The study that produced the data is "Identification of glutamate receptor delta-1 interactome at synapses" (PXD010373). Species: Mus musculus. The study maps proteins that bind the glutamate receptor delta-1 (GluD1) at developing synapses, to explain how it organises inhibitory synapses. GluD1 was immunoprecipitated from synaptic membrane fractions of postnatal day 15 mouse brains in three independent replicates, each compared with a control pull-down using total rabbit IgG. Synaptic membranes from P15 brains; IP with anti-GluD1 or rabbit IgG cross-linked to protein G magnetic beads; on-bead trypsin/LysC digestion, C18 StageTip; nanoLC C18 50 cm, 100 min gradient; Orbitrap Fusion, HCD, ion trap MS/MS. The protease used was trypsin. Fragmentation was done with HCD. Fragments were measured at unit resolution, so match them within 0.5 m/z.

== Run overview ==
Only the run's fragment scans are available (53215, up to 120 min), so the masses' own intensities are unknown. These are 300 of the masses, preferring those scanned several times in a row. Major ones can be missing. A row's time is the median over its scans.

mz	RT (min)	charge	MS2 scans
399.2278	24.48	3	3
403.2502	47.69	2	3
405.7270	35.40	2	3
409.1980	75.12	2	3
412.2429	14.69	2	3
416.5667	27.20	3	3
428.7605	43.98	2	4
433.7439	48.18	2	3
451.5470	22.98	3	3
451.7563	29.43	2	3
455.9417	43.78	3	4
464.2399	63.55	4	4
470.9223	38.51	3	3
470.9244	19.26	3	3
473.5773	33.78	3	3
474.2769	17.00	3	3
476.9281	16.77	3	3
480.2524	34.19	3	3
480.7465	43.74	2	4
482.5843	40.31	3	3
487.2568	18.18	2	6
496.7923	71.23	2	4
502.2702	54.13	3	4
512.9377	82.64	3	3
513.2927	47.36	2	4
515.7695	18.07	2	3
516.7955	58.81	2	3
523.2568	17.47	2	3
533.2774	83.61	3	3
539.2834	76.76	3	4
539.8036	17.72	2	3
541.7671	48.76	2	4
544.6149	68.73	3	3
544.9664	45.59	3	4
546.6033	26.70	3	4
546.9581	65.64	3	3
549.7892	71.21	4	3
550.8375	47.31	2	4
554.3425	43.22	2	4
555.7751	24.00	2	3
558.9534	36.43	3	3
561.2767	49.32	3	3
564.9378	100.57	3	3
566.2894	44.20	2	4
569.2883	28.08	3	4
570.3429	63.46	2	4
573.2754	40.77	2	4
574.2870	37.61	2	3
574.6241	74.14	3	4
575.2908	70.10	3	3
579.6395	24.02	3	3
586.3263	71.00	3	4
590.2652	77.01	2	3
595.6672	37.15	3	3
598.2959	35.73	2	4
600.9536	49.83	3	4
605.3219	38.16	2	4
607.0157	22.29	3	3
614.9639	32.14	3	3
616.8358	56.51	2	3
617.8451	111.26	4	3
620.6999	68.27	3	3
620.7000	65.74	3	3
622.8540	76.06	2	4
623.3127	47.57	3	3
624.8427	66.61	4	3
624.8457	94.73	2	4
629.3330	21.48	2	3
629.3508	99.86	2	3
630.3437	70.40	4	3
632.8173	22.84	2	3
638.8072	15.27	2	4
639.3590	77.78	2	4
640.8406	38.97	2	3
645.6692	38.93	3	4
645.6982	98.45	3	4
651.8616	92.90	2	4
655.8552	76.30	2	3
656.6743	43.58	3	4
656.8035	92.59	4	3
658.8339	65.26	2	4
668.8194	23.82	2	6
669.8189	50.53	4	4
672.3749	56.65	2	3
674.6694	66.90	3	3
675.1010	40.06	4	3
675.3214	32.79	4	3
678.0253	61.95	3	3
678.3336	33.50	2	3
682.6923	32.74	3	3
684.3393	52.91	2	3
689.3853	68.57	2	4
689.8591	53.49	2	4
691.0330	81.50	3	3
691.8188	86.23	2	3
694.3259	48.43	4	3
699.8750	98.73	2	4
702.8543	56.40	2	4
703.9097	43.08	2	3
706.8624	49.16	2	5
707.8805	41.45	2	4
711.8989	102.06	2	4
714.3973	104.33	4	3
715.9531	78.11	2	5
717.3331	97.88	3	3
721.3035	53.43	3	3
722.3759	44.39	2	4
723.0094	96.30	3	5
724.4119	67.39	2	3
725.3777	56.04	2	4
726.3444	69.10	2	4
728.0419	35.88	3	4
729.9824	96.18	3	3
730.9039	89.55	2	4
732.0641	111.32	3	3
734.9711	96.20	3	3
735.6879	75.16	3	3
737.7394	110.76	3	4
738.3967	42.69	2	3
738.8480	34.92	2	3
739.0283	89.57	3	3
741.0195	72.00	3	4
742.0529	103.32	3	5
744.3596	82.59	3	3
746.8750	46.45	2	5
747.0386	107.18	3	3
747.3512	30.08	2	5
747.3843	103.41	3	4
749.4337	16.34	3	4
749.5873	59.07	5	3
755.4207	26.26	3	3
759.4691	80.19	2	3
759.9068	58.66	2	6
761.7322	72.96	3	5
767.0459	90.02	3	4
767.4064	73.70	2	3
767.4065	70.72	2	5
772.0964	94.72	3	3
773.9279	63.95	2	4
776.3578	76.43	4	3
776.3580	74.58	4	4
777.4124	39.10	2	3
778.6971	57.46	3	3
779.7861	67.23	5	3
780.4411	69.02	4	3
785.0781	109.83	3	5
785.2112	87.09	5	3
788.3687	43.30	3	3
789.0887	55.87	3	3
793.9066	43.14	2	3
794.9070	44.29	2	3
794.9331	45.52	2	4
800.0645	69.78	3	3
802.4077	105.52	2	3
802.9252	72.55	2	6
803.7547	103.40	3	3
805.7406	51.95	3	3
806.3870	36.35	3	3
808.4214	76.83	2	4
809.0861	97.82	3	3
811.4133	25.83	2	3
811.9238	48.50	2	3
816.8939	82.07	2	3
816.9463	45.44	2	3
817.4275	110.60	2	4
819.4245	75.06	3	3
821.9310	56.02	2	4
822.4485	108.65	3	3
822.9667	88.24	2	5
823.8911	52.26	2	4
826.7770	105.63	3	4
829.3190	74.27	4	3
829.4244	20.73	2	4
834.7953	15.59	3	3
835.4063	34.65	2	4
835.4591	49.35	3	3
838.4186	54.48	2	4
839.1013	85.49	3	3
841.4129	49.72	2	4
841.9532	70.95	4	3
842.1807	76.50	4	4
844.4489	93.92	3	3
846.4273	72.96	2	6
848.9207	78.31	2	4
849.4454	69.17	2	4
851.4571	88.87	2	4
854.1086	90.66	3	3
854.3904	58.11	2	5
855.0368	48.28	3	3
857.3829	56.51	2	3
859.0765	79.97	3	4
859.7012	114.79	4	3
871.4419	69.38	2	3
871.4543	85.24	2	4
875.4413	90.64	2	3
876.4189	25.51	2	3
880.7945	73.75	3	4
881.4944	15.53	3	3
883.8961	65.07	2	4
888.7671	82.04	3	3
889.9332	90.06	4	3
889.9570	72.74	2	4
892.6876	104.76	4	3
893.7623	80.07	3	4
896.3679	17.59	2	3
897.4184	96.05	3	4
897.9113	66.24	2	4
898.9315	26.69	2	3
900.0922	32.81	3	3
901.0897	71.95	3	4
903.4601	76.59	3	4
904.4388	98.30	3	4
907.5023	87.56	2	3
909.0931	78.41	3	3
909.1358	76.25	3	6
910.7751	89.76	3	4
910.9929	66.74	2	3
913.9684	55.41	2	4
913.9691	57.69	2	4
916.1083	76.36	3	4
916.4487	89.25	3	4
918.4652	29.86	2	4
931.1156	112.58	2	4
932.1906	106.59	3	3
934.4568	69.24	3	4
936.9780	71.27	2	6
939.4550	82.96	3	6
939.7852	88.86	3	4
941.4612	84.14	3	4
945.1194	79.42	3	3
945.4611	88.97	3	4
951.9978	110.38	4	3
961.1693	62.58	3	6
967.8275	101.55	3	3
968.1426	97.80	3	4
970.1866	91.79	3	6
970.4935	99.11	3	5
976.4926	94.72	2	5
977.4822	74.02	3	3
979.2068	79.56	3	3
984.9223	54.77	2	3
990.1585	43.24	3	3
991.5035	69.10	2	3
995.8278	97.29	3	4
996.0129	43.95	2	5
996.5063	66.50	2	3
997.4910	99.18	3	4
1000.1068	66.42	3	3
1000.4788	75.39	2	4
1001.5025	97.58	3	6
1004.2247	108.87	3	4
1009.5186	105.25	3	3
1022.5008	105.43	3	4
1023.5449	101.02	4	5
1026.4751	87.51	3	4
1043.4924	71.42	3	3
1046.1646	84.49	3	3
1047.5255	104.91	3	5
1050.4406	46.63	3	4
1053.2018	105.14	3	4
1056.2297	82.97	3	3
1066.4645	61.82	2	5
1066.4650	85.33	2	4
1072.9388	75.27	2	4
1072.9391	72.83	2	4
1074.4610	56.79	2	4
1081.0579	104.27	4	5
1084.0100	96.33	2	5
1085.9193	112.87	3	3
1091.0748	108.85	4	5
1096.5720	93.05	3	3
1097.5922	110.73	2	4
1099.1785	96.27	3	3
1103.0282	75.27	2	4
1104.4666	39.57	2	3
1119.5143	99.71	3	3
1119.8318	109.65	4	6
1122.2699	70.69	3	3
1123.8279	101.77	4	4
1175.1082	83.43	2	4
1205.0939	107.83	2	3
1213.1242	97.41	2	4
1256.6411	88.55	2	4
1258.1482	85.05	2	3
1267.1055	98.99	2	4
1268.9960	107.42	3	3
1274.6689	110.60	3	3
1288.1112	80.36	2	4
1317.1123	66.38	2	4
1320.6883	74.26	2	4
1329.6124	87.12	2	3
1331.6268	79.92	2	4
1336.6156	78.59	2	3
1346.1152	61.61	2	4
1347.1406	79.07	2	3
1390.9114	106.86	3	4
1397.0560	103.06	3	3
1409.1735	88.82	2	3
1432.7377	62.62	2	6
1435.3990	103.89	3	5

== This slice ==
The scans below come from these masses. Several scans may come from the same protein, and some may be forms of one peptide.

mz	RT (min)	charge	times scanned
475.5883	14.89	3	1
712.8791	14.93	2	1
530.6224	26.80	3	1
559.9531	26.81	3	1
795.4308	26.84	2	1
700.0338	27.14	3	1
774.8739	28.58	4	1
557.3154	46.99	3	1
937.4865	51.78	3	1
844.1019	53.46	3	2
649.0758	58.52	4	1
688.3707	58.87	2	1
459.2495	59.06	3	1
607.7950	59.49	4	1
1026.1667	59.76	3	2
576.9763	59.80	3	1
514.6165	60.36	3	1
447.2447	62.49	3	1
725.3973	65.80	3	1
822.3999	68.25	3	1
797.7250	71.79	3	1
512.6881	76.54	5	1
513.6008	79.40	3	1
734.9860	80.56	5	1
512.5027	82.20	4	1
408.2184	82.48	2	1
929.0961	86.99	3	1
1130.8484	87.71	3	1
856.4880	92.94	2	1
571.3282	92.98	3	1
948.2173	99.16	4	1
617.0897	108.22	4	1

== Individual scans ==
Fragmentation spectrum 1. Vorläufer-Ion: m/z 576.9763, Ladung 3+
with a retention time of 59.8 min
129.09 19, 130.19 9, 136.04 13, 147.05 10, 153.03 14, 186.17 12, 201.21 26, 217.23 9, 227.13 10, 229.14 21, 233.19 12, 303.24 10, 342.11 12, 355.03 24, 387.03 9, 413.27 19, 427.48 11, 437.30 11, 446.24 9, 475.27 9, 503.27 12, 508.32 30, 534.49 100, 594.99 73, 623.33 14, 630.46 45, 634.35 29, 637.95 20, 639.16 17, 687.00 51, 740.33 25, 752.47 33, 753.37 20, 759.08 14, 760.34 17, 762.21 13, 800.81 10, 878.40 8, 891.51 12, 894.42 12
ID: GAPMLAPENTLMSLRK, probability 99%
From: Glycerophosphoinositol inositolphosphodiesterase GDPD2 (Gdpd2, Q9ESM6)
Fragment assignments: 129.09: b2 or y1-H2O, 147.05: y1, 303.24: y2, 503.27: y4, 534.49: y14+++, 594.99: y10++, 630.46: y11++, 634.35: y5, 687.00: y12++, 752.47: y13++, 800.81: y14++

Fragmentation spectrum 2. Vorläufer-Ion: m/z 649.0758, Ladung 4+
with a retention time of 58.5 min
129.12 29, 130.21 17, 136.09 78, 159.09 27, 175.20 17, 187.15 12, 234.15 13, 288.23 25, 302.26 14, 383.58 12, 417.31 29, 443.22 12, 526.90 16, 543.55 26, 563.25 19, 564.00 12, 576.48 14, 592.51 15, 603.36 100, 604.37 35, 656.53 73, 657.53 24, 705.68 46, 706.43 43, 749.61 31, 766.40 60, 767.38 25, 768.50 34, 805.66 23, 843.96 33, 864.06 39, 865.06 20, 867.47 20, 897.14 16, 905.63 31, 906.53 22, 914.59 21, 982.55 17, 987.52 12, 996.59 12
ID: KVIDANQREAWVSNDTYWELR, probability 99%
From: Oxysterol-binding protein-related protein 6 (Osbpl6, Q8BXR9)
Fragment assignments: 136.09: imm(Y), 159.09: imm(W), 175.20: y1, 288.23: y2, 302.26: y4++, 417.31: y3, 563.25: b10++, 576.48: b15+++, 592.51: y9++, 603.36: y4, 604.37: y4 13C, 656.53: b11++, 705.68: b12++, 749.61: b13++, 766.40: y5, 767.38: y5 13C, 864.06: b15++, 867.47: y6, 905.63: b16-H2O++, 914.59: b16++, 982.55: y7

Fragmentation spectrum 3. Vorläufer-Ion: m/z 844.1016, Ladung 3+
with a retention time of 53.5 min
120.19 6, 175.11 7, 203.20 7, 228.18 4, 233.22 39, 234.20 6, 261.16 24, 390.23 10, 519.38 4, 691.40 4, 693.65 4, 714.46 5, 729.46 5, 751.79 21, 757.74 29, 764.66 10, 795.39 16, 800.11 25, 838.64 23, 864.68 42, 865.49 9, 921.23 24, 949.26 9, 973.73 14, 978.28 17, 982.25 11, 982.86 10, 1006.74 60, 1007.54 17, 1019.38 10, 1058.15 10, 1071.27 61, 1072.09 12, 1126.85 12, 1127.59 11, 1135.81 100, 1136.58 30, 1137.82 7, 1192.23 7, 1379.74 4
ID: FLEEGNLEAAAAEKQRVEELQR, probability 99%
From: Oxysterol-binding protein-related protein 6 (Osbpl6, Q8BXR9)
Fragment assignments: 175.11: y1, 233.22: a2, 261.16: b2, 390.23: b3, 519.38: b4, 693.65: y11++, 714.46: y19+++, 757.74: y20+++, 764.66: y13++, 795.39: y21+++, 800.11: y14++, 864.68: y15++, 921.23: y16++, 978.28: y17++, 1006.74: y18++, 1058.15: b19++, 1071.27: y19++, 1126.85: y20-H2O++, 1135.81: y20++, 1192.23: y21++

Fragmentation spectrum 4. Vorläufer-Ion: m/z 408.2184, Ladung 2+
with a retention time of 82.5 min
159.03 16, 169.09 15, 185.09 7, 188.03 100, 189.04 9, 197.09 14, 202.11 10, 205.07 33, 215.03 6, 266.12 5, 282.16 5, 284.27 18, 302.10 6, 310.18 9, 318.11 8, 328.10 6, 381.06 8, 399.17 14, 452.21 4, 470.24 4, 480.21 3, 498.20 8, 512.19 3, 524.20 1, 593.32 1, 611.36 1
ID: VDSPVLW, probability 99%
From: Oxysterol-binding protein-related protein 6 (Osbpl6, Q8BXR9)
Fragment assignments: 159.03: imm(W), 188.03: y1-NH3, 197.09: b2-H2O, 205.07: y1, 215.03: b2, 302.10: b3, 318.11: y2, 381.06: b4-H2O, 470.24: a5, 480.21: b5-H2O, 498.20: b5, 593.32: b6-H2O, 611.36: b6

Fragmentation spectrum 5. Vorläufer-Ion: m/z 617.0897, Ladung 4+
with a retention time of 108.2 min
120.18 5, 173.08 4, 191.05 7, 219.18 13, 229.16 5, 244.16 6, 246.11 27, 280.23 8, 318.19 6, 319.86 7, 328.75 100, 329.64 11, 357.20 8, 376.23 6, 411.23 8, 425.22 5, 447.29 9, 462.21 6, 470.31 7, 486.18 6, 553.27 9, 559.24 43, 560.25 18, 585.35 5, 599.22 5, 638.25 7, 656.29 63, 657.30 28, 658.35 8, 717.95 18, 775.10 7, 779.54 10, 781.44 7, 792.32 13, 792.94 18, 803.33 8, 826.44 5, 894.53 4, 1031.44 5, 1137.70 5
ID: FAVELNELDPVLKDLLPPTDAR, probability 99%
From: Oxysterol-binding protein-related protein 6 (Osbpl6, Q8BXR9)
Fragment assignments: 191.05: a2, 219.18: b2, 229.16: y2-NH3, 246.11: y2, 280.23: y5++, 318.19: b3, 328.75: y6++, 447.29: b4, 462.21: y4, 559.24: y5, 638.25: y6-H2O, 656.29: y6, 717.95: y13++, 792.32: b14++, 803.33: b7, 1031.44: b9

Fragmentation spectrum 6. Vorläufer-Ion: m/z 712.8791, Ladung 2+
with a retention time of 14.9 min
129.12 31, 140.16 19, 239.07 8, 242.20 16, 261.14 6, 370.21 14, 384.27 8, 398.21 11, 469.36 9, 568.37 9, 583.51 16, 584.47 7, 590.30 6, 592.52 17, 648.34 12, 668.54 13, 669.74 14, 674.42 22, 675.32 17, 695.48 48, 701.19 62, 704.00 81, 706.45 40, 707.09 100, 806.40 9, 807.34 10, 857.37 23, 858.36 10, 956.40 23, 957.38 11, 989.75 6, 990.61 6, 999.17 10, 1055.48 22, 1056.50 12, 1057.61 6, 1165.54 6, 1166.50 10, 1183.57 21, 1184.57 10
ID: LKQVVSEQDHNK, probability 99%
From: Oxysterol-binding protein-related protein 6 (Osbpl6, Q8BXR9)
Fragment assignments: 129.12: y1-H2O, 242.20: b2, 261.14: y2, 370.21: b3, 398.21: y3, 469.36: b4, 568.37: b5, 592.52: y10++, 704.00: parent-H2O++, 857.37: y7, 858.36: y7 13C, 956.40: y8, 957.38: y8 13C, 1055.48: y9, 1056.50: y9 13C, 1165.54: y10-H2O, 1166.50: y10-NH3, 1183.57: y10, 1184.57: y10 13C

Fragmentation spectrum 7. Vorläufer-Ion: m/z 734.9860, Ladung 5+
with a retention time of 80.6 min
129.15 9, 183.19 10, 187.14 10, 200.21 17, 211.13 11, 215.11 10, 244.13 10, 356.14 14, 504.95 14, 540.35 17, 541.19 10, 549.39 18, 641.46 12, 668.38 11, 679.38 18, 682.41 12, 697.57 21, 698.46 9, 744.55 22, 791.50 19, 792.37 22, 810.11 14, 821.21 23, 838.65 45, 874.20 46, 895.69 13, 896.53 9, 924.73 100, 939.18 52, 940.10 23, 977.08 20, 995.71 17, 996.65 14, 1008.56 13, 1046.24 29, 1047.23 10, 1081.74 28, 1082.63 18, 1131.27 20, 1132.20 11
ID: QSKPVTTPEEIAQVATISANGDKDIGNIISDAMKK as its M+1 isotope, probability 85%
From: 60 kDa heat shock protein, mitochondrial (Hspd1, P63038)
Fragment assignments: 129.15: y1-H2O, 540.35: b5, 549.39: b10++, 641.46: b6 or b12++, 679.38: y6, 792.37: y7, 895.69: y17++, 939.18: y18++, 995.71: y19++, 1046.24: y20++, 1081.74: y21++, 1131.27: y22++

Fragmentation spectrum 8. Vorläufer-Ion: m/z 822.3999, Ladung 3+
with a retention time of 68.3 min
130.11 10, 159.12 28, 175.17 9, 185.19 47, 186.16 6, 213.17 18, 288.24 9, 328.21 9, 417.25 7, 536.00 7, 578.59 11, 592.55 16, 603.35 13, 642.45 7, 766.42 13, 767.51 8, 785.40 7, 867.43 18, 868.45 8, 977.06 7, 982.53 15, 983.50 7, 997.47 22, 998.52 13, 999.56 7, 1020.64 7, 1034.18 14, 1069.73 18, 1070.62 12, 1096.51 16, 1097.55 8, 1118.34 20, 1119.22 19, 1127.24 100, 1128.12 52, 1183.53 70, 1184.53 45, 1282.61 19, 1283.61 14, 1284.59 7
Compared with scan 2, the neutral mass is about 128.10 Da lighter. Shared peaks include that scan's y1, y2, y3, y4, y5, y6 and y7.
ID: VIDANQREAWVSNDTYWELR, probability 99%
From: Oxysterol-binding protein-related protein 6 (Osbpl6, Q8BXR9)
Fragment assignments: 159.12: imm(W), 175.17: y1, 185.19: a2, 213.17: b2, 288.24: y2, 328.21: b3, 417.25: y3, 592.55: b10++ or y9++, 603.35: y4, 766.42: y5, 767.51: y5 13C, 867.43: y6, 868.45: y6 13C, 977.06: y15++, 982.53: y7, 983.50: y7 13C, 997.47: b9, 998.52: b9 13C, 1034.18: y16++, 1069.73: y17++, 1096.51: y8, 1097.55: y8 13C, 1127.24: y18++, 1183.53: y9, 1184.53: y9 13C, 1282.61: y10 or b11

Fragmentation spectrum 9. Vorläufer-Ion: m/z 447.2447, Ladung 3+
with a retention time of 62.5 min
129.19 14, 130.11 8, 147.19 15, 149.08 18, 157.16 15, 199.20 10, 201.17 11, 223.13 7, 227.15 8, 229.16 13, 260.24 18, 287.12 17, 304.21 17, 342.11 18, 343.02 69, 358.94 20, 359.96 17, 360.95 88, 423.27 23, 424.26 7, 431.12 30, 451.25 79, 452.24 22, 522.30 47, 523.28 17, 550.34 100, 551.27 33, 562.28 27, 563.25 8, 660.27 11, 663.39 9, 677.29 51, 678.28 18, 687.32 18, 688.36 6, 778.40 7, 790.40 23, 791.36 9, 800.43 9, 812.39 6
ID: RFFVLDNGMLK, probability 99%
From: Oxysterol-binding protein-related protein 6 (Osbpl6, Q8BXR9)
Fragment assignments: 129.19: a1 or y1-H2O, 147.19: y1, 260.24: y2, 287.12: b2-NH3, 304.21: b2, 423.27: a3, 451.25: b3, 452.24: b3 13C, 522.30: a4, 550.34: b4, 551.27: b4 13C, 562.28: y5, 563.25: y5 13C, 660.27: y6-NH3, 663.39: b5, 677.29: y6, 678.28: y6 13C, 778.40: b6, 790.40: y7, 791.36: y7 13C

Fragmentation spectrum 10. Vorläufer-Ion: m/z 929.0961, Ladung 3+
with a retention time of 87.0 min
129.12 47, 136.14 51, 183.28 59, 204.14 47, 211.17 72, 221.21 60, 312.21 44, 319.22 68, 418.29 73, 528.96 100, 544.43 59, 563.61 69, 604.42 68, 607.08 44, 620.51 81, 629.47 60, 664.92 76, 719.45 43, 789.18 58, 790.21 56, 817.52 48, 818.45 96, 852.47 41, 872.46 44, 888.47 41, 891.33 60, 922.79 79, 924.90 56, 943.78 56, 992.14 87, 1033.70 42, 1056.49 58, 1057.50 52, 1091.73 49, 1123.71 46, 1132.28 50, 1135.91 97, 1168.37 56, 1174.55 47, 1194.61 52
ID: DASFHIFPATSTAESS[Phospho]PAANVSVVDGK, probability 45%; DASFHIFPATS[Phospho]TAESSPAANVSVVDGK, probability 15%; DASFHIFPATSTAES[Phospho]SPAANVSVVDGK, probability 10%; DASFHIFPATST[Phospho]AESSPAANVSVVDGK, probability 10%
From: Oxysterol-binding protein-related protein 6 (Osbpl6, Q8BXR9), if the peptide is right
Fragment assignments (top candidate): 129.12: y1-H2O, 204.14: y2, 319.22: y3, 418.29: y4, 528.96: y11++, 544.43: b10++, 604.42: y6, 789.18: y23+++, 817.52: y8, 818.45: b7, 888.47: y9, 1056.49: y11, 1091.73: b21++, 1174.55: b11

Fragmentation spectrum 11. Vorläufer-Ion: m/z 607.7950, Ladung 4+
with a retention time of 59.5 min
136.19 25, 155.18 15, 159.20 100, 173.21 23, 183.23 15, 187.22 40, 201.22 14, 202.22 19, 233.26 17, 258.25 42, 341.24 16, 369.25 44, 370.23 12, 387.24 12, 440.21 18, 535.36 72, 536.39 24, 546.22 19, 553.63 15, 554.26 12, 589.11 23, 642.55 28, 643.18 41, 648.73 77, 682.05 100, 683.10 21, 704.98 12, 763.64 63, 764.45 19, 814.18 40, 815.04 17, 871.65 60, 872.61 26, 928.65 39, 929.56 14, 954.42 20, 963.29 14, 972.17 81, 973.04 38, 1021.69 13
ID: EAWVSNDTYWELRKDPGFSK, probability 99%
From: Oxysterol-binding protein-related protein 6 (Osbpl6, Q8BXR9)
Fragment assignments: 136.19: imm(Y), 159.20: imm(W), 173.21: a2, 201.22: b2, 369.25: b3-H2O, 370.23: b3-H2O 13C, 387.24: b3, 535.36: y5, 536.39: y5 13C, 589.11: y10++, 648.73: y16+++, 682.05: y11++, 763.64: y12++, 814.18: y13++, 871.65: y14++, 928.65: y15++, 972.17: y16++, 1021.69: y17++

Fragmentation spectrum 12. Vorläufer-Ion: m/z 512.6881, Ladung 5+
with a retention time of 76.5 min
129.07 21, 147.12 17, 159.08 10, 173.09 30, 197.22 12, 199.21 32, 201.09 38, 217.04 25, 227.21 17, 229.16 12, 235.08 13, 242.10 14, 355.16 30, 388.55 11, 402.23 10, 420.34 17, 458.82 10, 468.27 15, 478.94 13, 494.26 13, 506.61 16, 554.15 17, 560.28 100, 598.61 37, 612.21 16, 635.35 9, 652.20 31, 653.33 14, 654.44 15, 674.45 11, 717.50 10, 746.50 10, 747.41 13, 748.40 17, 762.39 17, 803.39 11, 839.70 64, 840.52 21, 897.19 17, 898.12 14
ID: LLQLADIDPTLRPTHLSLMHFK, probability 99%
From: Dimethyladenosine transferase 1, mitochondrial (Tfb1m, Q8JZM0)
Fragment assignments: 129.07: y1-H2O, 147.12: y1, 199.21: a2, 227.21: b2, 355.16: b3, 468.27: b4, 494.26: y12+++, 560.28: y14+++, 598.61: y15+++, 654.44: b6, 762.39: y6, 839.70: y14++, 897.19: y15++

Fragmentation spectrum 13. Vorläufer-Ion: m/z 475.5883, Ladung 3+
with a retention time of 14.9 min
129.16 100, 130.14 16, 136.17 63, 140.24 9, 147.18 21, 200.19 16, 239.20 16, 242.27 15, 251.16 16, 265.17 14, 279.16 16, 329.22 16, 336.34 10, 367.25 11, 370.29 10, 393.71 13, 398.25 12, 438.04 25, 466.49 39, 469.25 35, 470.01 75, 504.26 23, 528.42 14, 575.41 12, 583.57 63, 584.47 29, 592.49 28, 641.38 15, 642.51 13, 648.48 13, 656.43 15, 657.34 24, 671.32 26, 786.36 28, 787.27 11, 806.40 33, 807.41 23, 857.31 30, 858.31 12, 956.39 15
The same neutral mass as scan 6, in a different charge state and at about the same time. The peaks in common include scan 6's b2, b3, b4, y3, y7, y8 and y10++.
ID: LKQVVSEQDHNK, probability 99%
From: Oxysterol-binding protein-related protein 6 (Osbpl6, Q8BXR9)
Fragment assignments: 129.16: y1-H2O, 147.18: y1, 242.27: b2, 370.29: b3, 398.25: y3, 438.04: y11+++, 469.25: b4, 528.42: y9++, 592.49: y10++, 641.38: y5, 656.43: y11++, 857.31: y7, 858.31: y7 13C, 956.39: y8

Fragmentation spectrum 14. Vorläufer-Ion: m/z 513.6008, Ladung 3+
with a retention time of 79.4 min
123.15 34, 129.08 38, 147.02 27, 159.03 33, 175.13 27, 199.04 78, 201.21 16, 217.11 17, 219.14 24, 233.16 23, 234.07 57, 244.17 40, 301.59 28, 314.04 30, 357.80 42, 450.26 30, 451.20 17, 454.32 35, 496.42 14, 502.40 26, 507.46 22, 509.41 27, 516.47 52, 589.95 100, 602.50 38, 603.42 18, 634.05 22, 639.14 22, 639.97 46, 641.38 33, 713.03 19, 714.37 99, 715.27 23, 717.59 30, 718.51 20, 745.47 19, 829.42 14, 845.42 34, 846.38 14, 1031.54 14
ID: NFVFWQDIRWK, probability 99%
From: Oxysterol-binding protein-related protein 6 (Osbpl6, Q8BXR9)
Fragment assignments: 129.08: y1-H2O, 147.02: y1, 159.03: imm(W), 234.07: a2, 244.17: b2-H2O, 516.47: y7++, 589.95: y8++, 602.50: y4, 603.42: y4 13C, 639.14: y9++, 713.03: y10++, 717.59: y5, 845.42: y6, 846.38: y6 13C, 1031.54: y7

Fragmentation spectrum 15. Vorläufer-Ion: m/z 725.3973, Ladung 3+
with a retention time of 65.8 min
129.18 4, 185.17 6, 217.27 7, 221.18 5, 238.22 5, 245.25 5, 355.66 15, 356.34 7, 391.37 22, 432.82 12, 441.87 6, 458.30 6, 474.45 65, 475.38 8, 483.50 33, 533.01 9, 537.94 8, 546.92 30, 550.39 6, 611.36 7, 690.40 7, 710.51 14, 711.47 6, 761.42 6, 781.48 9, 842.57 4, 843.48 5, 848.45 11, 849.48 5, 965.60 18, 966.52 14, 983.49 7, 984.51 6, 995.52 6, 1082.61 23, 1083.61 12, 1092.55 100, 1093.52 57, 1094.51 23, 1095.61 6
ID: QRLAAAVATTVPFSATMSPVR, probability 99%
From: Oxysterol-binding protein-related protein 6 (Osbpl6, Q8BXR9)
Fragment assignments: 355.66: b7++, 391.37: b8++, 432.82: b9-H2O++, 441.87: b9++, 458.30: y4, 483.50: b10-H2O++, 533.01: b11-H2O++, 537.94: y10-H2O++, 546.92: y10++, 611.36: b6, 690.40: y6, 710.51: b7, 711.47: b7 13C, 761.42: y7, 781.48: b8, 848.45: y8, 849.48: y8 13C, 965.60: b10-H2O, 966.52: b10-H2O 13C, 983.49: b10, 995.52: y9, 1082.61: b11, 1083.61: b11 13C, 1092.55: y10, 1093.52: y10 13C

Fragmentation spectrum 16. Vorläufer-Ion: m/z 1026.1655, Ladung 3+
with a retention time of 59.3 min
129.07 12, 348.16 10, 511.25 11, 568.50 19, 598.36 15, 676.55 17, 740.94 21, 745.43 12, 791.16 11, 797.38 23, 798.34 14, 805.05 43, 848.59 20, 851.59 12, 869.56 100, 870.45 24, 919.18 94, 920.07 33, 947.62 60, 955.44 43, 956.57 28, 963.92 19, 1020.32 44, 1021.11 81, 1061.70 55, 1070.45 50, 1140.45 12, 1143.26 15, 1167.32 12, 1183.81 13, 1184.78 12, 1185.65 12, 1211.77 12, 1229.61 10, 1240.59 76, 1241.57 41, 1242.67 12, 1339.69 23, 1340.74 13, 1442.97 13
ID: SVSETRHPLQSEEQEVGIDPLFSYSNK, probability 99%
From: TBC1 domain family member 5 (Tbc1d5, Q80XQ2)
Fragment assignments: 129.07: y1-H2O, 348.16: y3, 511.25: y4, 568.50: b10++, 598.36: y5, 676.55: b12++, 740.94: b13++, 745.43: y6, 797.38: b7, 798.34: b7 13C, 805.05: b14++, 869.56: b15++, 919.18: b16++, 947.62: b17++, 955.44: y8, 956.57: y8 13C, 1020.32: parent-H2O+++, 1061.70: b19++, 1070.45: y9, 1140.45: y20++, 1240.59: y11, 1241.57: y11 13C, 1339.69: y12, 1340.74: y12 13C

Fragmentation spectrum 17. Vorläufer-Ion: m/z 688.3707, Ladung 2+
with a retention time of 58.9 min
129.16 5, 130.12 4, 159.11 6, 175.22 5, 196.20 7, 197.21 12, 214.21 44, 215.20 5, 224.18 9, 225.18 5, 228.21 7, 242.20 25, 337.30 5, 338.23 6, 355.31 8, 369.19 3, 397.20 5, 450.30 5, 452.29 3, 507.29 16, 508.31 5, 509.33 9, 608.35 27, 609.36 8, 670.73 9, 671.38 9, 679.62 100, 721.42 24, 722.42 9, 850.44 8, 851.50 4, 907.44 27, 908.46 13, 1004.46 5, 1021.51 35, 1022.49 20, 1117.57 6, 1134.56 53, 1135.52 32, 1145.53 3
ID: QILNGELTGGAFR, probability 99%
From: Oxysterol-binding protein-related protein 6 (Osbpl6, Q8BXR9)
Fragment assignments: 175.22: y1, 214.21: a2, 224.18: b2-H2O, 242.20: b2, 337.30: b3-H2O, 338.23: b3-NH3, 355.31: b3, 450.30: y4, 452.29: b4-NH3, 507.29: y5, 509.33: b5-NH3, 608.35: y6, 609.36: y6 13C, 679.62: parent-H2O++, 721.42: y7, 722.42: y7 13C, 850.44: y8, 907.44: y9, 1004.46: y10-NH3, 1021.51: y10, 1022.49: y10 13C, 1117.57: y11-NH3, 1134.56: y11, 1135.52: y11 13C

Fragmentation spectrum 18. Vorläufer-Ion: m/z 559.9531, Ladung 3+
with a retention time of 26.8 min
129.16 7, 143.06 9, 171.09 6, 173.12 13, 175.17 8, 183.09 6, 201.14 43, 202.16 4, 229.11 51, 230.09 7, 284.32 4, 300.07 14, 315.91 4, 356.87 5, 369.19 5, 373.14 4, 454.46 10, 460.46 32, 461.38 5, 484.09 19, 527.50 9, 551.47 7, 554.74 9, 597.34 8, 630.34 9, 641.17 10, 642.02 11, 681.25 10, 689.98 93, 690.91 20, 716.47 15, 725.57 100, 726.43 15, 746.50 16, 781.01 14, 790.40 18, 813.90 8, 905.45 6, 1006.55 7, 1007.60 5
ID: VEAPFQTHTGQLGHR, probability 99%
From: Protein HEXIM2 (Hexim2, Q3TVI4)
Fragment assignments: 175.17: y1, 201.14: a2, 229.11: b2, 300.07: b3, 369.19: y3, 460.46: y12+++, 484.09: y13+++, 641.17: y11++, 689.98: y12++, 716.47: y13-H2O++, 725.57: y13++, 781.01: y14-H2O++, 905.45: y8, 1006.55: y9, 1007.60: y9 13C

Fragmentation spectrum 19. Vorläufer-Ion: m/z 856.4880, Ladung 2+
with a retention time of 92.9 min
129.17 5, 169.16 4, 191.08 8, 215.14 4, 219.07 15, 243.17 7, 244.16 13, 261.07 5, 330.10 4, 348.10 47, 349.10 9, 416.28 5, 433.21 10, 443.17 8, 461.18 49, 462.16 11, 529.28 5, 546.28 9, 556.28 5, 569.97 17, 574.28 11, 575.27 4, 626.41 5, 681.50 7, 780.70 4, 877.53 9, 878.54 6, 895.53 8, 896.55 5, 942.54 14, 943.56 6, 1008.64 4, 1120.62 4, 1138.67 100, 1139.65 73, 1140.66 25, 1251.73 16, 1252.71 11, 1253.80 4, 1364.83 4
ID: SMEILPVGTLNVTLPK, probability 90%
From: Oxysterol-binding protein-related protein 6 (Osbpl6, Q8BXR9)
Fragment assignments: 129.17: y1-H2O, 191.08: a2, 219.07: b2, 244.16: y2, 330.10: b3-H2O, 348.10: b3, 433.21: a4, 443.17: b4-H2O, 461.18: b4, 462.16: b4 13C, 546.28: a5, 556.28: b5-H2O, 569.97: y11++, 574.28: b5, 575.27: b5 13C, 626.41: y12++, 942.54: y9, 943.56: y9 13C, 1120.62: y11-H2O, 1138.67: y11, 1139.65: y11 13C, 1251.73: y12, 1252.71: y12 13C, 1364.83: y13

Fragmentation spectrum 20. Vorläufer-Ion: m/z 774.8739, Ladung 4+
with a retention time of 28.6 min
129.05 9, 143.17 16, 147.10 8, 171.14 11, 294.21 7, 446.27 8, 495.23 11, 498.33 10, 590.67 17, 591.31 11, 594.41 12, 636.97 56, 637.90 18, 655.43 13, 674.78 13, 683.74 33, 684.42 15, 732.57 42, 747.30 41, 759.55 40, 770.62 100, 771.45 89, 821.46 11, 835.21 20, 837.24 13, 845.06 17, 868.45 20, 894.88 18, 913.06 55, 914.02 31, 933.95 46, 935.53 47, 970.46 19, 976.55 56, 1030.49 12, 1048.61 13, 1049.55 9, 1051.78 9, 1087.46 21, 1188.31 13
ID: AVQNSSRHDGKEVDEGDSHLNVQVSNFK, probability 99%
From: Metadherin (Mtdh, F6ZQL0)
Fragment assignments: 129.05: y1-H2O, 143.17: a2, 147.10: y1, 171.14: b2, 294.21: y2, 495.23: y4, 498.33: b9++, 590.67: b11++ or y16-H2O+++, 594.41: y5, 636.97: y11++, 655.43: b12++, 683.74: b19+++, 759.55: b21+++, 770.62: parent-H2O++++, 821.46: y7, 835.21: b23+++, 845.06: y15++, 868.45: b24+++, 894.88: y16++, 913.06: b17++, 935.53: y8, 976.55: y26+++, 1030.49: y9-H2O, 1048.61: y9, 1049.55: y9 13C, 1051.78: y19++, 1188.31: b22++

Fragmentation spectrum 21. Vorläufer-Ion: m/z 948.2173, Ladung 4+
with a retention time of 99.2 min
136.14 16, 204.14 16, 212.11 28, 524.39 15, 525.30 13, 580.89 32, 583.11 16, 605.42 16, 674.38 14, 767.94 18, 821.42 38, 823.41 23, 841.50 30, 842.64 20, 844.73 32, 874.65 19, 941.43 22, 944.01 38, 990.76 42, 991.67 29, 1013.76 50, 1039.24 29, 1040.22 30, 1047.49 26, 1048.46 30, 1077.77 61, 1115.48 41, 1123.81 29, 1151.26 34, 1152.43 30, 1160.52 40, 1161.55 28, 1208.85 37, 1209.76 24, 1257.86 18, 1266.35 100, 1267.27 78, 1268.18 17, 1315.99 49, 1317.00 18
ID: MYEHLFPELVDDFQDYELISKEPKPFVFEGK, probability 90%
From: Cytosolic carboxypeptidase 1 (Agtpbp1, Q641K1)
Fragment assignments: 136.14: imm(Y), 204.14: y2, 524.39: b8++, 580.89: b9++, 674.38: b5, 767.94: y19+++, 821.42: b6, 823.41: y7, 844.73: y21+++, 874.65: y15++, 944.01: parent-H2O++++, 990.76: y25+++, 1013.76: y17++, 1047.49: b8, 1048.46: y9, 1077.77: y18++, 1151.26: y19++, 1160.52: b9, 1161.55: b9 13C, 1208.85: y20++, 1266.35: y21++, 1315.99: y22++

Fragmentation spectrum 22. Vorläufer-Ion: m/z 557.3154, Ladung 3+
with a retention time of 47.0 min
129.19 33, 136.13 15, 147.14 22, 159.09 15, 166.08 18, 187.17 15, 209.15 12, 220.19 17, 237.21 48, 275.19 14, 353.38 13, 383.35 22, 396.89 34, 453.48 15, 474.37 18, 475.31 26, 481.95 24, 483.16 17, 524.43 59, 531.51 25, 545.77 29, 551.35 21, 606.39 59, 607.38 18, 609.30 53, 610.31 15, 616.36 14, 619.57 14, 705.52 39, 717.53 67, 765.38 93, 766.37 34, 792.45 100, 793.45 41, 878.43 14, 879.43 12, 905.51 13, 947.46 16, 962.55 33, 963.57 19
ID: VHGSIDVGLSVMSIKK, probability 99%
From: Oxysterol-binding protein-related protein 6 (Osbpl6, Q8BXR9)
Fragment assignments: 129.19: y1-H2O, 147.14: y1, 209.15: a2, 237.21: b2, 275.19: y2, 353.38: y6++, 383.35: b8++, 396.89: y7++, 453.48: y8++, 474.37: b10-H2O++, 475.31: y4, 481.95: y9++, 531.51: y10++, 551.35: parent-H2O+++, 606.39: y5, 607.38: y5 13C, 609.30: b6, 610.31: b6 13C, 705.52: y6, 717.53: y14++, 765.38: b8, 766.37: b8 13C, 792.45: y7, 793.45: y7 13C, 878.43: b9, 905.51: y8, 947.46: b10-H2O, 962.55: y9, 963.57: y9 13C

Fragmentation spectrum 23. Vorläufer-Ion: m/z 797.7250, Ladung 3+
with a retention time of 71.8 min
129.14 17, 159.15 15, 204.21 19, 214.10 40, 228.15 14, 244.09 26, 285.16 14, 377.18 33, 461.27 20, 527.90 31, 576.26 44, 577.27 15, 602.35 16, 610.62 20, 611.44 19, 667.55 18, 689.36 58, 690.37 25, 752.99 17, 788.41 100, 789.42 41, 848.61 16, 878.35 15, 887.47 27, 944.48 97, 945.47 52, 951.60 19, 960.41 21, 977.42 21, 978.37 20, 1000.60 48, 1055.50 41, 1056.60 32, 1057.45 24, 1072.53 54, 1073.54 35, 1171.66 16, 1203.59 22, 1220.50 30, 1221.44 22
ID: VNYWNSNVNEVQGVVIDQEGK, probability 99%
From: Oxysterol-binding protein-related protein 6 (Osbpl6, Q8BXR9)
Fragment assignments: 129.14: y1-H2O, 159.15: imm(W), 204.21: y2, 214.10: b2, 377.18: b3, 461.27: y4, 527.90: y10-H2O++, 576.26: y5, 577.27: y5 13C, 610.62: b10++, 689.36: y6, 690.37: y6 13C, 752.99: b13++, 788.41: y7, 789.42: y7 13C, 878.35: b7, 887.47: y8, 944.48: y9, 945.47: y9 13C, 960.41: b8-NH3, 977.42: b8, 1072.53: y10, 1073.54: y10 13C, 1171.66: y11, 1220.50: b10, 1221.44: b10 13C

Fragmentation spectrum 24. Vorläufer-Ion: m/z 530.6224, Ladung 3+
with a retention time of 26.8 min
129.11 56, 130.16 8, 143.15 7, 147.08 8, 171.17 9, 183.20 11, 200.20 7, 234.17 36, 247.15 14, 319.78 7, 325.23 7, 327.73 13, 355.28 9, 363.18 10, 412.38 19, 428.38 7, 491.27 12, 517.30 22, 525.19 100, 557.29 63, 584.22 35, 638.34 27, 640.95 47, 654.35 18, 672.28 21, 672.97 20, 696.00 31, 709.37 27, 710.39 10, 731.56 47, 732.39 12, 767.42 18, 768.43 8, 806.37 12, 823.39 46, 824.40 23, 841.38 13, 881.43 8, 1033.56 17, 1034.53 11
ID: KAVEEPLNAFKESK, probability 99%
From: Leukocyte surface antigen CD47 (Cd47, A0A2R8W6P0)
Fragment assignments: 129.11: y1-H2O, 147.08: y1, 183.20: b2-NH3, 200.20: b2, 234.17: y2, 319.78: y5++, 327.73: b6++, 355.28: y6++, 363.18: y3, 412.38: y7++, 428.38: b4, 491.27: y4, 517.30: y9++, 557.29: b5, 638.34: y5, 654.35: b6, 696.00: y12++, 709.37: y6, 710.39: y6 13C, 731.56: y13++, 767.42: b7, 768.43: b7 13C, 806.37: y7-NH3, 823.39: y7, 824.40: y7 13C, 881.43: b8, 1033.56: y9, 1034.53: y9 13C

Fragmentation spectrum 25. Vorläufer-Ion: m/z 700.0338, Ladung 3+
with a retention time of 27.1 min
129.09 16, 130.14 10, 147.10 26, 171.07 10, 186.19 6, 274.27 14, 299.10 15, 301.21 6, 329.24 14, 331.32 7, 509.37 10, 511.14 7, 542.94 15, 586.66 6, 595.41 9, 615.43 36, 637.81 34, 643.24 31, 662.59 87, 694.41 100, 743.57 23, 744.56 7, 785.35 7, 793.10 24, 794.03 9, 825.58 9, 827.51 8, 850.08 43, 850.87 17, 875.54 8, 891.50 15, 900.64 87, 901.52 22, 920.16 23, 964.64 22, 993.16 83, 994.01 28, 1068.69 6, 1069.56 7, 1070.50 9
ID: IGQTNVQKPDRHEGFMLK, probability 99%
From: Oxysterol-binding protein-related protein 6 (Osbpl6, Q8BXR9)
Fragment assignments: 129.09: y1-H2O, 147.10: y1, 171.07: b2, 299.10: b3, 509.37: y8++, 595.41: y5, 615.43: y10++, 643.24: y16+++, 662.59: y17+++, 694.41: parent-H2O+++, 743.57: y12++ or b13-H2O++, 793.10: y13++, 850.08: y14++, 891.50: y15-H2O++, 900.64: y15++, 920.16: b16++, 964.64: y16++, 993.16: y17++

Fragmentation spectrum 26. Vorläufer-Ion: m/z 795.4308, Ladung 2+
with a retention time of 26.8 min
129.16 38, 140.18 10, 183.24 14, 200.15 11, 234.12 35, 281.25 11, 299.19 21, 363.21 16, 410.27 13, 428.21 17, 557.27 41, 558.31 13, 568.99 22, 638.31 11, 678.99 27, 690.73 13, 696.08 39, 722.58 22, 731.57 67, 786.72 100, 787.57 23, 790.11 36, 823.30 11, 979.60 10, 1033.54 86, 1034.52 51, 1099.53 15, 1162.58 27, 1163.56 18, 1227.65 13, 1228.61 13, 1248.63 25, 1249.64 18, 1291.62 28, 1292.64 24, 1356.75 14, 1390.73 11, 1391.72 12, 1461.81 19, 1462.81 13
Same neutral mass as scan 24, in a different charge state and at about the same time. The peaks in common include scan 24's b5, y2, y3, y5, y7, y9, y12++ and y13++.
ID: KAVEEPLNAFKESK, probability 99%
From: Leukocyte surface antigen CD47 (Cd47, A0A2R8W6P0)
Fragment assignments: 129.16: y1-H2O, 200.15: b2, 234.12: y2, 281.25: b3-H2O, 299.19: b3, 363.21: y3, 410.27: b4-H2O, 428.21: b4, 557.27: b5, 558.31: b5 13C, 638.31: y5, 678.99: b12++, 696.08: y12++, 722.58: b13++ or y13-H2O++, 731.57: y13++, 786.72: parent-H2O++, 823.30: y7, 1033.54: y9, 1034.52: y9 13C, 1099.53: b10, 1162.58: y10, 1163.56: y10 13C, 1227.65: b11, 1291.62: y11, 1292.64: y11 13C, 1356.75: b12, 1390.73: y12, 1461.81: y13, 1462.81: y13 13C

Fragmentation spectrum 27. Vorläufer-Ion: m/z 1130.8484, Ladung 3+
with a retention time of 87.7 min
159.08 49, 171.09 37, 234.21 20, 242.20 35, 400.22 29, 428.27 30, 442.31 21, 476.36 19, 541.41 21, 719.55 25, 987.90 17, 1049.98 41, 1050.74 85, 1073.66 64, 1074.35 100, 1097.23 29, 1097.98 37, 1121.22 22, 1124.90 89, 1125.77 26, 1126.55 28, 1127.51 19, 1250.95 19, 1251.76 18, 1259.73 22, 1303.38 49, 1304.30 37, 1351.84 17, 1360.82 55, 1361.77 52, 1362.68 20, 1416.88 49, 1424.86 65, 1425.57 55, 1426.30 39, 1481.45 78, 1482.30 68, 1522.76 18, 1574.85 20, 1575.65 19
ID: VAAWLQDSEEMDRCAEDLAHCQSNLVELSK, probability 90%
From: Oxysterol-binding protein-related protein 6 (Osbpl6, Q8BXR9)
Fragment assignments: 159.08: imm(W), 171.09: b2, 234.21: y2, 242.20: b3, 400.22: a4, 428.27: b4, 476.36: y4, 541.41: b5, 1050.74: y27+++, 1074.35: y28+++, 1097.98: y29+++, 1124.90: parent-H2O+++, 1425.57: y25++, 1522.76: b27++

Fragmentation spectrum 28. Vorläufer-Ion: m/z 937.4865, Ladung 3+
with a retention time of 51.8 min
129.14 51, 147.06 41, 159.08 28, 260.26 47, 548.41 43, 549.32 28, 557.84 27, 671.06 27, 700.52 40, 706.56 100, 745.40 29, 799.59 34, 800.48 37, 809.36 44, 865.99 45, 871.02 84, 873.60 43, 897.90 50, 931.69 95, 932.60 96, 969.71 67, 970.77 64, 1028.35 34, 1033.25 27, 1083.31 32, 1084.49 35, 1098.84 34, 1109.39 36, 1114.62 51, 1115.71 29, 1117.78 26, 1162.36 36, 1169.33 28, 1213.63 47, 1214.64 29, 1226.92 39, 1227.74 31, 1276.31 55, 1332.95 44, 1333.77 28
ID: AEAQAQRAQEEQAWVQLKEQEVLK, probability 99%
From: Small ribosomal subunit protein mS26 (Mrps26, Q80ZS3)
Fragment assignments: 129.14: y1-H2O, 147.06: y1, 159.08: imm(W), 260.26: y2, 557.84: y9++, 671.06: b12++, 700.52: y11++, 706.56: b13++, 745.40: y6, 799.59: b14++, 871.02: y22+++, 873.60: y7, 931.69: parent-H2O+++, 969.71: b17++, 1028.35: y17++, 1033.25: b18++, 1083.31: b10, 1114.62: y9, 1115.71: y9 13C, 1162.36: b20++, 1213.63: y10, 1214.64: y10 13C, 1226.92: b21++, 1276.31: b22++, 1332.95: b23++

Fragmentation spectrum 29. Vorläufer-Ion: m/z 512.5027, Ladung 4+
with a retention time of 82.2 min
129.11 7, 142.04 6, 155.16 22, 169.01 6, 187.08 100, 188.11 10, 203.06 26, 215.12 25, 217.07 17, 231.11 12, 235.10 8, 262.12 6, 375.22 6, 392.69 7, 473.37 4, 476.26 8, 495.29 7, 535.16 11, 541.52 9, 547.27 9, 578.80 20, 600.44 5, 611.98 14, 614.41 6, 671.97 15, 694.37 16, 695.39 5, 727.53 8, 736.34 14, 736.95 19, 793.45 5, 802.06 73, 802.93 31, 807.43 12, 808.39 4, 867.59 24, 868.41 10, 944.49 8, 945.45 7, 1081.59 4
ID: DVVMMENFHHIFATLSR, probability 99%
From: Exocyst complex component 1 (Exoc1, Q8R3S6)
Fragment assignments: 187.08: a2, 215.12: b2, 262.12: y2, 375.22: y3, 476.26: y4, 535.16: y13+++, 541.52: y9++, 547.27: y5, 578.80: y14+++, 611.98: b10-H2O++ or y15+++, 671.97: y11++, 694.37: y6, 695.39: y6 13C, 727.53: y12-H2O++, 736.34: y12++, 802.06: y13++, 807.43: y7, 808.39: y7 13C, 867.59: y14++, 944.49: y8, 1081.59: y9

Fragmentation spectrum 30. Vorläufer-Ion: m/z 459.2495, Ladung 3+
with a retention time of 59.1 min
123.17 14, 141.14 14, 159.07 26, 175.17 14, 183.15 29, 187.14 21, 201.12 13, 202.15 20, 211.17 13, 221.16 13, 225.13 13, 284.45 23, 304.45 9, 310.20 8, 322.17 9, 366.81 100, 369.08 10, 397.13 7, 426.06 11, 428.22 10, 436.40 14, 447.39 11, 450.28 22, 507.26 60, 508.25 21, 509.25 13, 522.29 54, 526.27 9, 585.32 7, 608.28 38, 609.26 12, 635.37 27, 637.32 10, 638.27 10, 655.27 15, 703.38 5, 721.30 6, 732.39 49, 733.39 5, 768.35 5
Same neutral mass as scan 17, at another charge and at about the same time. The peaks in common include scan 17's y1, y4, y5, y6 and y7.
ID: QILNGELTGGAFR, probability 99%
From: Oxysterol-binding protein-related protein 6 (Osbpl6, Q8BXR9)
Fragment assignments: 175.17: y1, 225.13: b2-NH3, 322.17: y2, 450.28: y4, 507.26: y5, 526.27: b5, 608.28: y6, 609.26: y6 13C, 637.32: b6-H2O, 655.27: b6, 703.38: y7-H2O, 721.30: y7, 768.35: b7

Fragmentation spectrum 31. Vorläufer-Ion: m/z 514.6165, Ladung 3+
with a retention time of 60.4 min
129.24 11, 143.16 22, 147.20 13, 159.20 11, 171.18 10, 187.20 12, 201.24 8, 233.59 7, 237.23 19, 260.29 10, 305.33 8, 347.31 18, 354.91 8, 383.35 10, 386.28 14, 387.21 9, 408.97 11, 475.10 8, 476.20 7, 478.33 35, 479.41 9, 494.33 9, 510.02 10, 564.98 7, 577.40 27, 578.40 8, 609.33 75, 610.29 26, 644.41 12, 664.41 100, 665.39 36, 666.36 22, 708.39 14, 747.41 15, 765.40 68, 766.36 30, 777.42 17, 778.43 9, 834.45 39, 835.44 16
Compared with scan 22, the neutral mass is about 128.10 Da lighter. The peaks in common include scan 22's b2, b6, b8, b8++ and y1. Moved by the same mass: scan 22's y4 to 347.31 (y3 here), y5 to 478.33 (y4 here), y6 to 577.40 (y5 here), y7 to 664.41 (y6 here), y8 to 777.42 (y7 here).
ID: VHGSIDVGLSVMSIK, probability 99%
From: Oxysterol-binding protein-related protein 6 (Osbpl6, Q8BXR9)
Fragment assignments: 147.20: y1, 237.23: b2, 260.29: y2, 305.33: b6++, 347.31: y3, 354.91: b7++, 383.35: b8++, 408.97: y8-H2O++, 478.33: y4, 479.41: y4 13C, 494.33: b5, 577.40: y5, 578.40: y5 13C, 609.33: b6, 610.29: b6 13C, 644.41: y13-H2O++, 664.41: y6, 665.39: y6 13C, 708.39: b7, 747.41: b8-H2O, 765.40: b8, 766.36: b8 13C, 777.42: y7, 778.43: y7 13C, 834.45: y8, 835.44: y8 13C

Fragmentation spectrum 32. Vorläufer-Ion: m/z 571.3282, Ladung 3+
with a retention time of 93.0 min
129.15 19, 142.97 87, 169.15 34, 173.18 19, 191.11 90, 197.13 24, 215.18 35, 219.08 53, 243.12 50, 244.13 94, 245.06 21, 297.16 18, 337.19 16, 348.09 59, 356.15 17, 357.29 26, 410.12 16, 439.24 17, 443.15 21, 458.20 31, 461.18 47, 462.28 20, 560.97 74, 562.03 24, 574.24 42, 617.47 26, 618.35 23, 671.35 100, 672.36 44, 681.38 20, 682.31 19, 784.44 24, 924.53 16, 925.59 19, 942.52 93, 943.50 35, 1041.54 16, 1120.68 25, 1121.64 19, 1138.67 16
The same neutral mass as scan 19, in a different charge state and at about the same time. Shared peaks include scan 19's b2, b3, b4, b5, y2, y9 and y11.
ID: SMEILPVGTLNVTLPK, probability 99%
From: Oxysterol-binding protein-related protein 6 (Osbpl6, Q8BXR9)
Fragment assignments: 129.15: y1-H2O, 191.11: a2, 219.08: b2, 244.13: y2, 348.09: b3, 357.29: y3, 443.15: b4-H2O or y8++, 458.20: y4, 461.18: b4, 462.28: b4 13C, 574.24: b5, 617.47: y12-H2O++, 671.35: y6 or b6, 784.44: y7, 924.53: y9-H2O, 942.52: y9, 943.50: y9 13C, 1041.54: b10 or y10, 1120.68: y11-H2O, 1121.64: y11-H2O 13C, 1138.67: y11

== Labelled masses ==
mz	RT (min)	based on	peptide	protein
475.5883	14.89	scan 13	LKQVVSEQDHNK	Osbpl6
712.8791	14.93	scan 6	LKQVVSEQDHNK	Osbpl6
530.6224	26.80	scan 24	KAVEEPLNAFKESK	Cd47
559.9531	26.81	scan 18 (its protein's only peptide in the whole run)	VEAPFQTHTGQLGHR	Hexim2 (rests on one peptide)
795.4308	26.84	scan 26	KAVEEPLNAFKESK	Cd47
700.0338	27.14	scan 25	IGQTNVQKPDRHEGFMLK	Osbpl6
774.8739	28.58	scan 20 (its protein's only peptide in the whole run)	AVQNSSRHDGKEVDEGDSHLNVQVSNFK	Mtdh (rests on one peptide)
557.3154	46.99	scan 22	VHGSIDVGLSVMSIKK	Osbpl6
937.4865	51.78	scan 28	AEAQAQRAQEEQAWVQLKEQEVLK	Mrps26
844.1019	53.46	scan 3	FLEEGNLEAAAAEKQRVEELQR	Osbpl6
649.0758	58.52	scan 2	KVIDANQREAWVSNDTYWELR	Osbpl6
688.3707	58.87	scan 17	QILNGELTGGAFR	Osbpl6
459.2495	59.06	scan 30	QILNGELTGGAFR	Osbpl6
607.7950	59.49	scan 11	EAWVSNDTYWELRKDPGFSK	Osbpl6
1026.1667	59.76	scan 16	SVSETRHPLQSEEQEVGIDPLFSYSNK	Tbc1d5
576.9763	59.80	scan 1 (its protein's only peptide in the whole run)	GAPMLAPENTLMSLRK	Gdpd2 (rests on one peptide)
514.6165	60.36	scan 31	VHGSIDVGLSVMSIK	Osbpl6
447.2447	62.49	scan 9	RFFVLDNGMLK	Osbpl6
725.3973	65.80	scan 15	QRLAAAVATTVPFSATMSPVR	Osbpl6
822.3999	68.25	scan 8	VIDANQREAWVSNDTYWELR	Osbpl6
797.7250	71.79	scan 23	VNYWNSNVNEVQGVVIDQEGK	Osbpl6
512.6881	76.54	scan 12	LLQLADIDPTLRPTHLSLMHFK	Tfb1m
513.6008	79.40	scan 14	NFVFWQDIRWK	Osbpl6
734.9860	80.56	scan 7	QSKPVTTPEEIAQVATISANGDKDIGNIISDAMKK as its M+1 isotope	Hspd1
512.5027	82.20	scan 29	DVVMMENFHHIFATLSR	Exoc1
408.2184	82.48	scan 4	VDSPVLW	Osbpl6
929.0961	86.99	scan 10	DASFHIFPATSTAESS[Phospho]PAANVSVVDGK (only a guess)	Osbpl6, if the peptide is right
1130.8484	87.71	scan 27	VAAWLQDSEEMDRCAEDLAHCQSNLVELSK	Osbpl6
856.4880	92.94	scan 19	SMEILPVGTLNVTLPK	Osbpl6
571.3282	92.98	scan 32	SMEILPVGTLNVTLPK	Osbpl6
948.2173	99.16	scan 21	MYEHLFPELVDDFQDYELISKEPKPFVFEGK	Agtpbp1
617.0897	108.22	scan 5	FAVELNELDPVLKDLLPPTDAR	Osbpl6

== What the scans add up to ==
- Scans 2, 3, 4, 5, 6, 8, 9, 11, 13, 14, 15, 17, 19, 22, 23, 25, 27, 30, 31 and 32: 17 peptides of Oxysterol-binding protein-related protein 6 (Osbpl6, Q8BXR9). These scans cover residues 78-95, 107-117, 130-145, 248-277, 345-365, 428-439, 565-577, 712-722, 729-744, 793-813, 856-877, 884-905 and 925-959 of its 959 residues. Scan 10 may belong here too.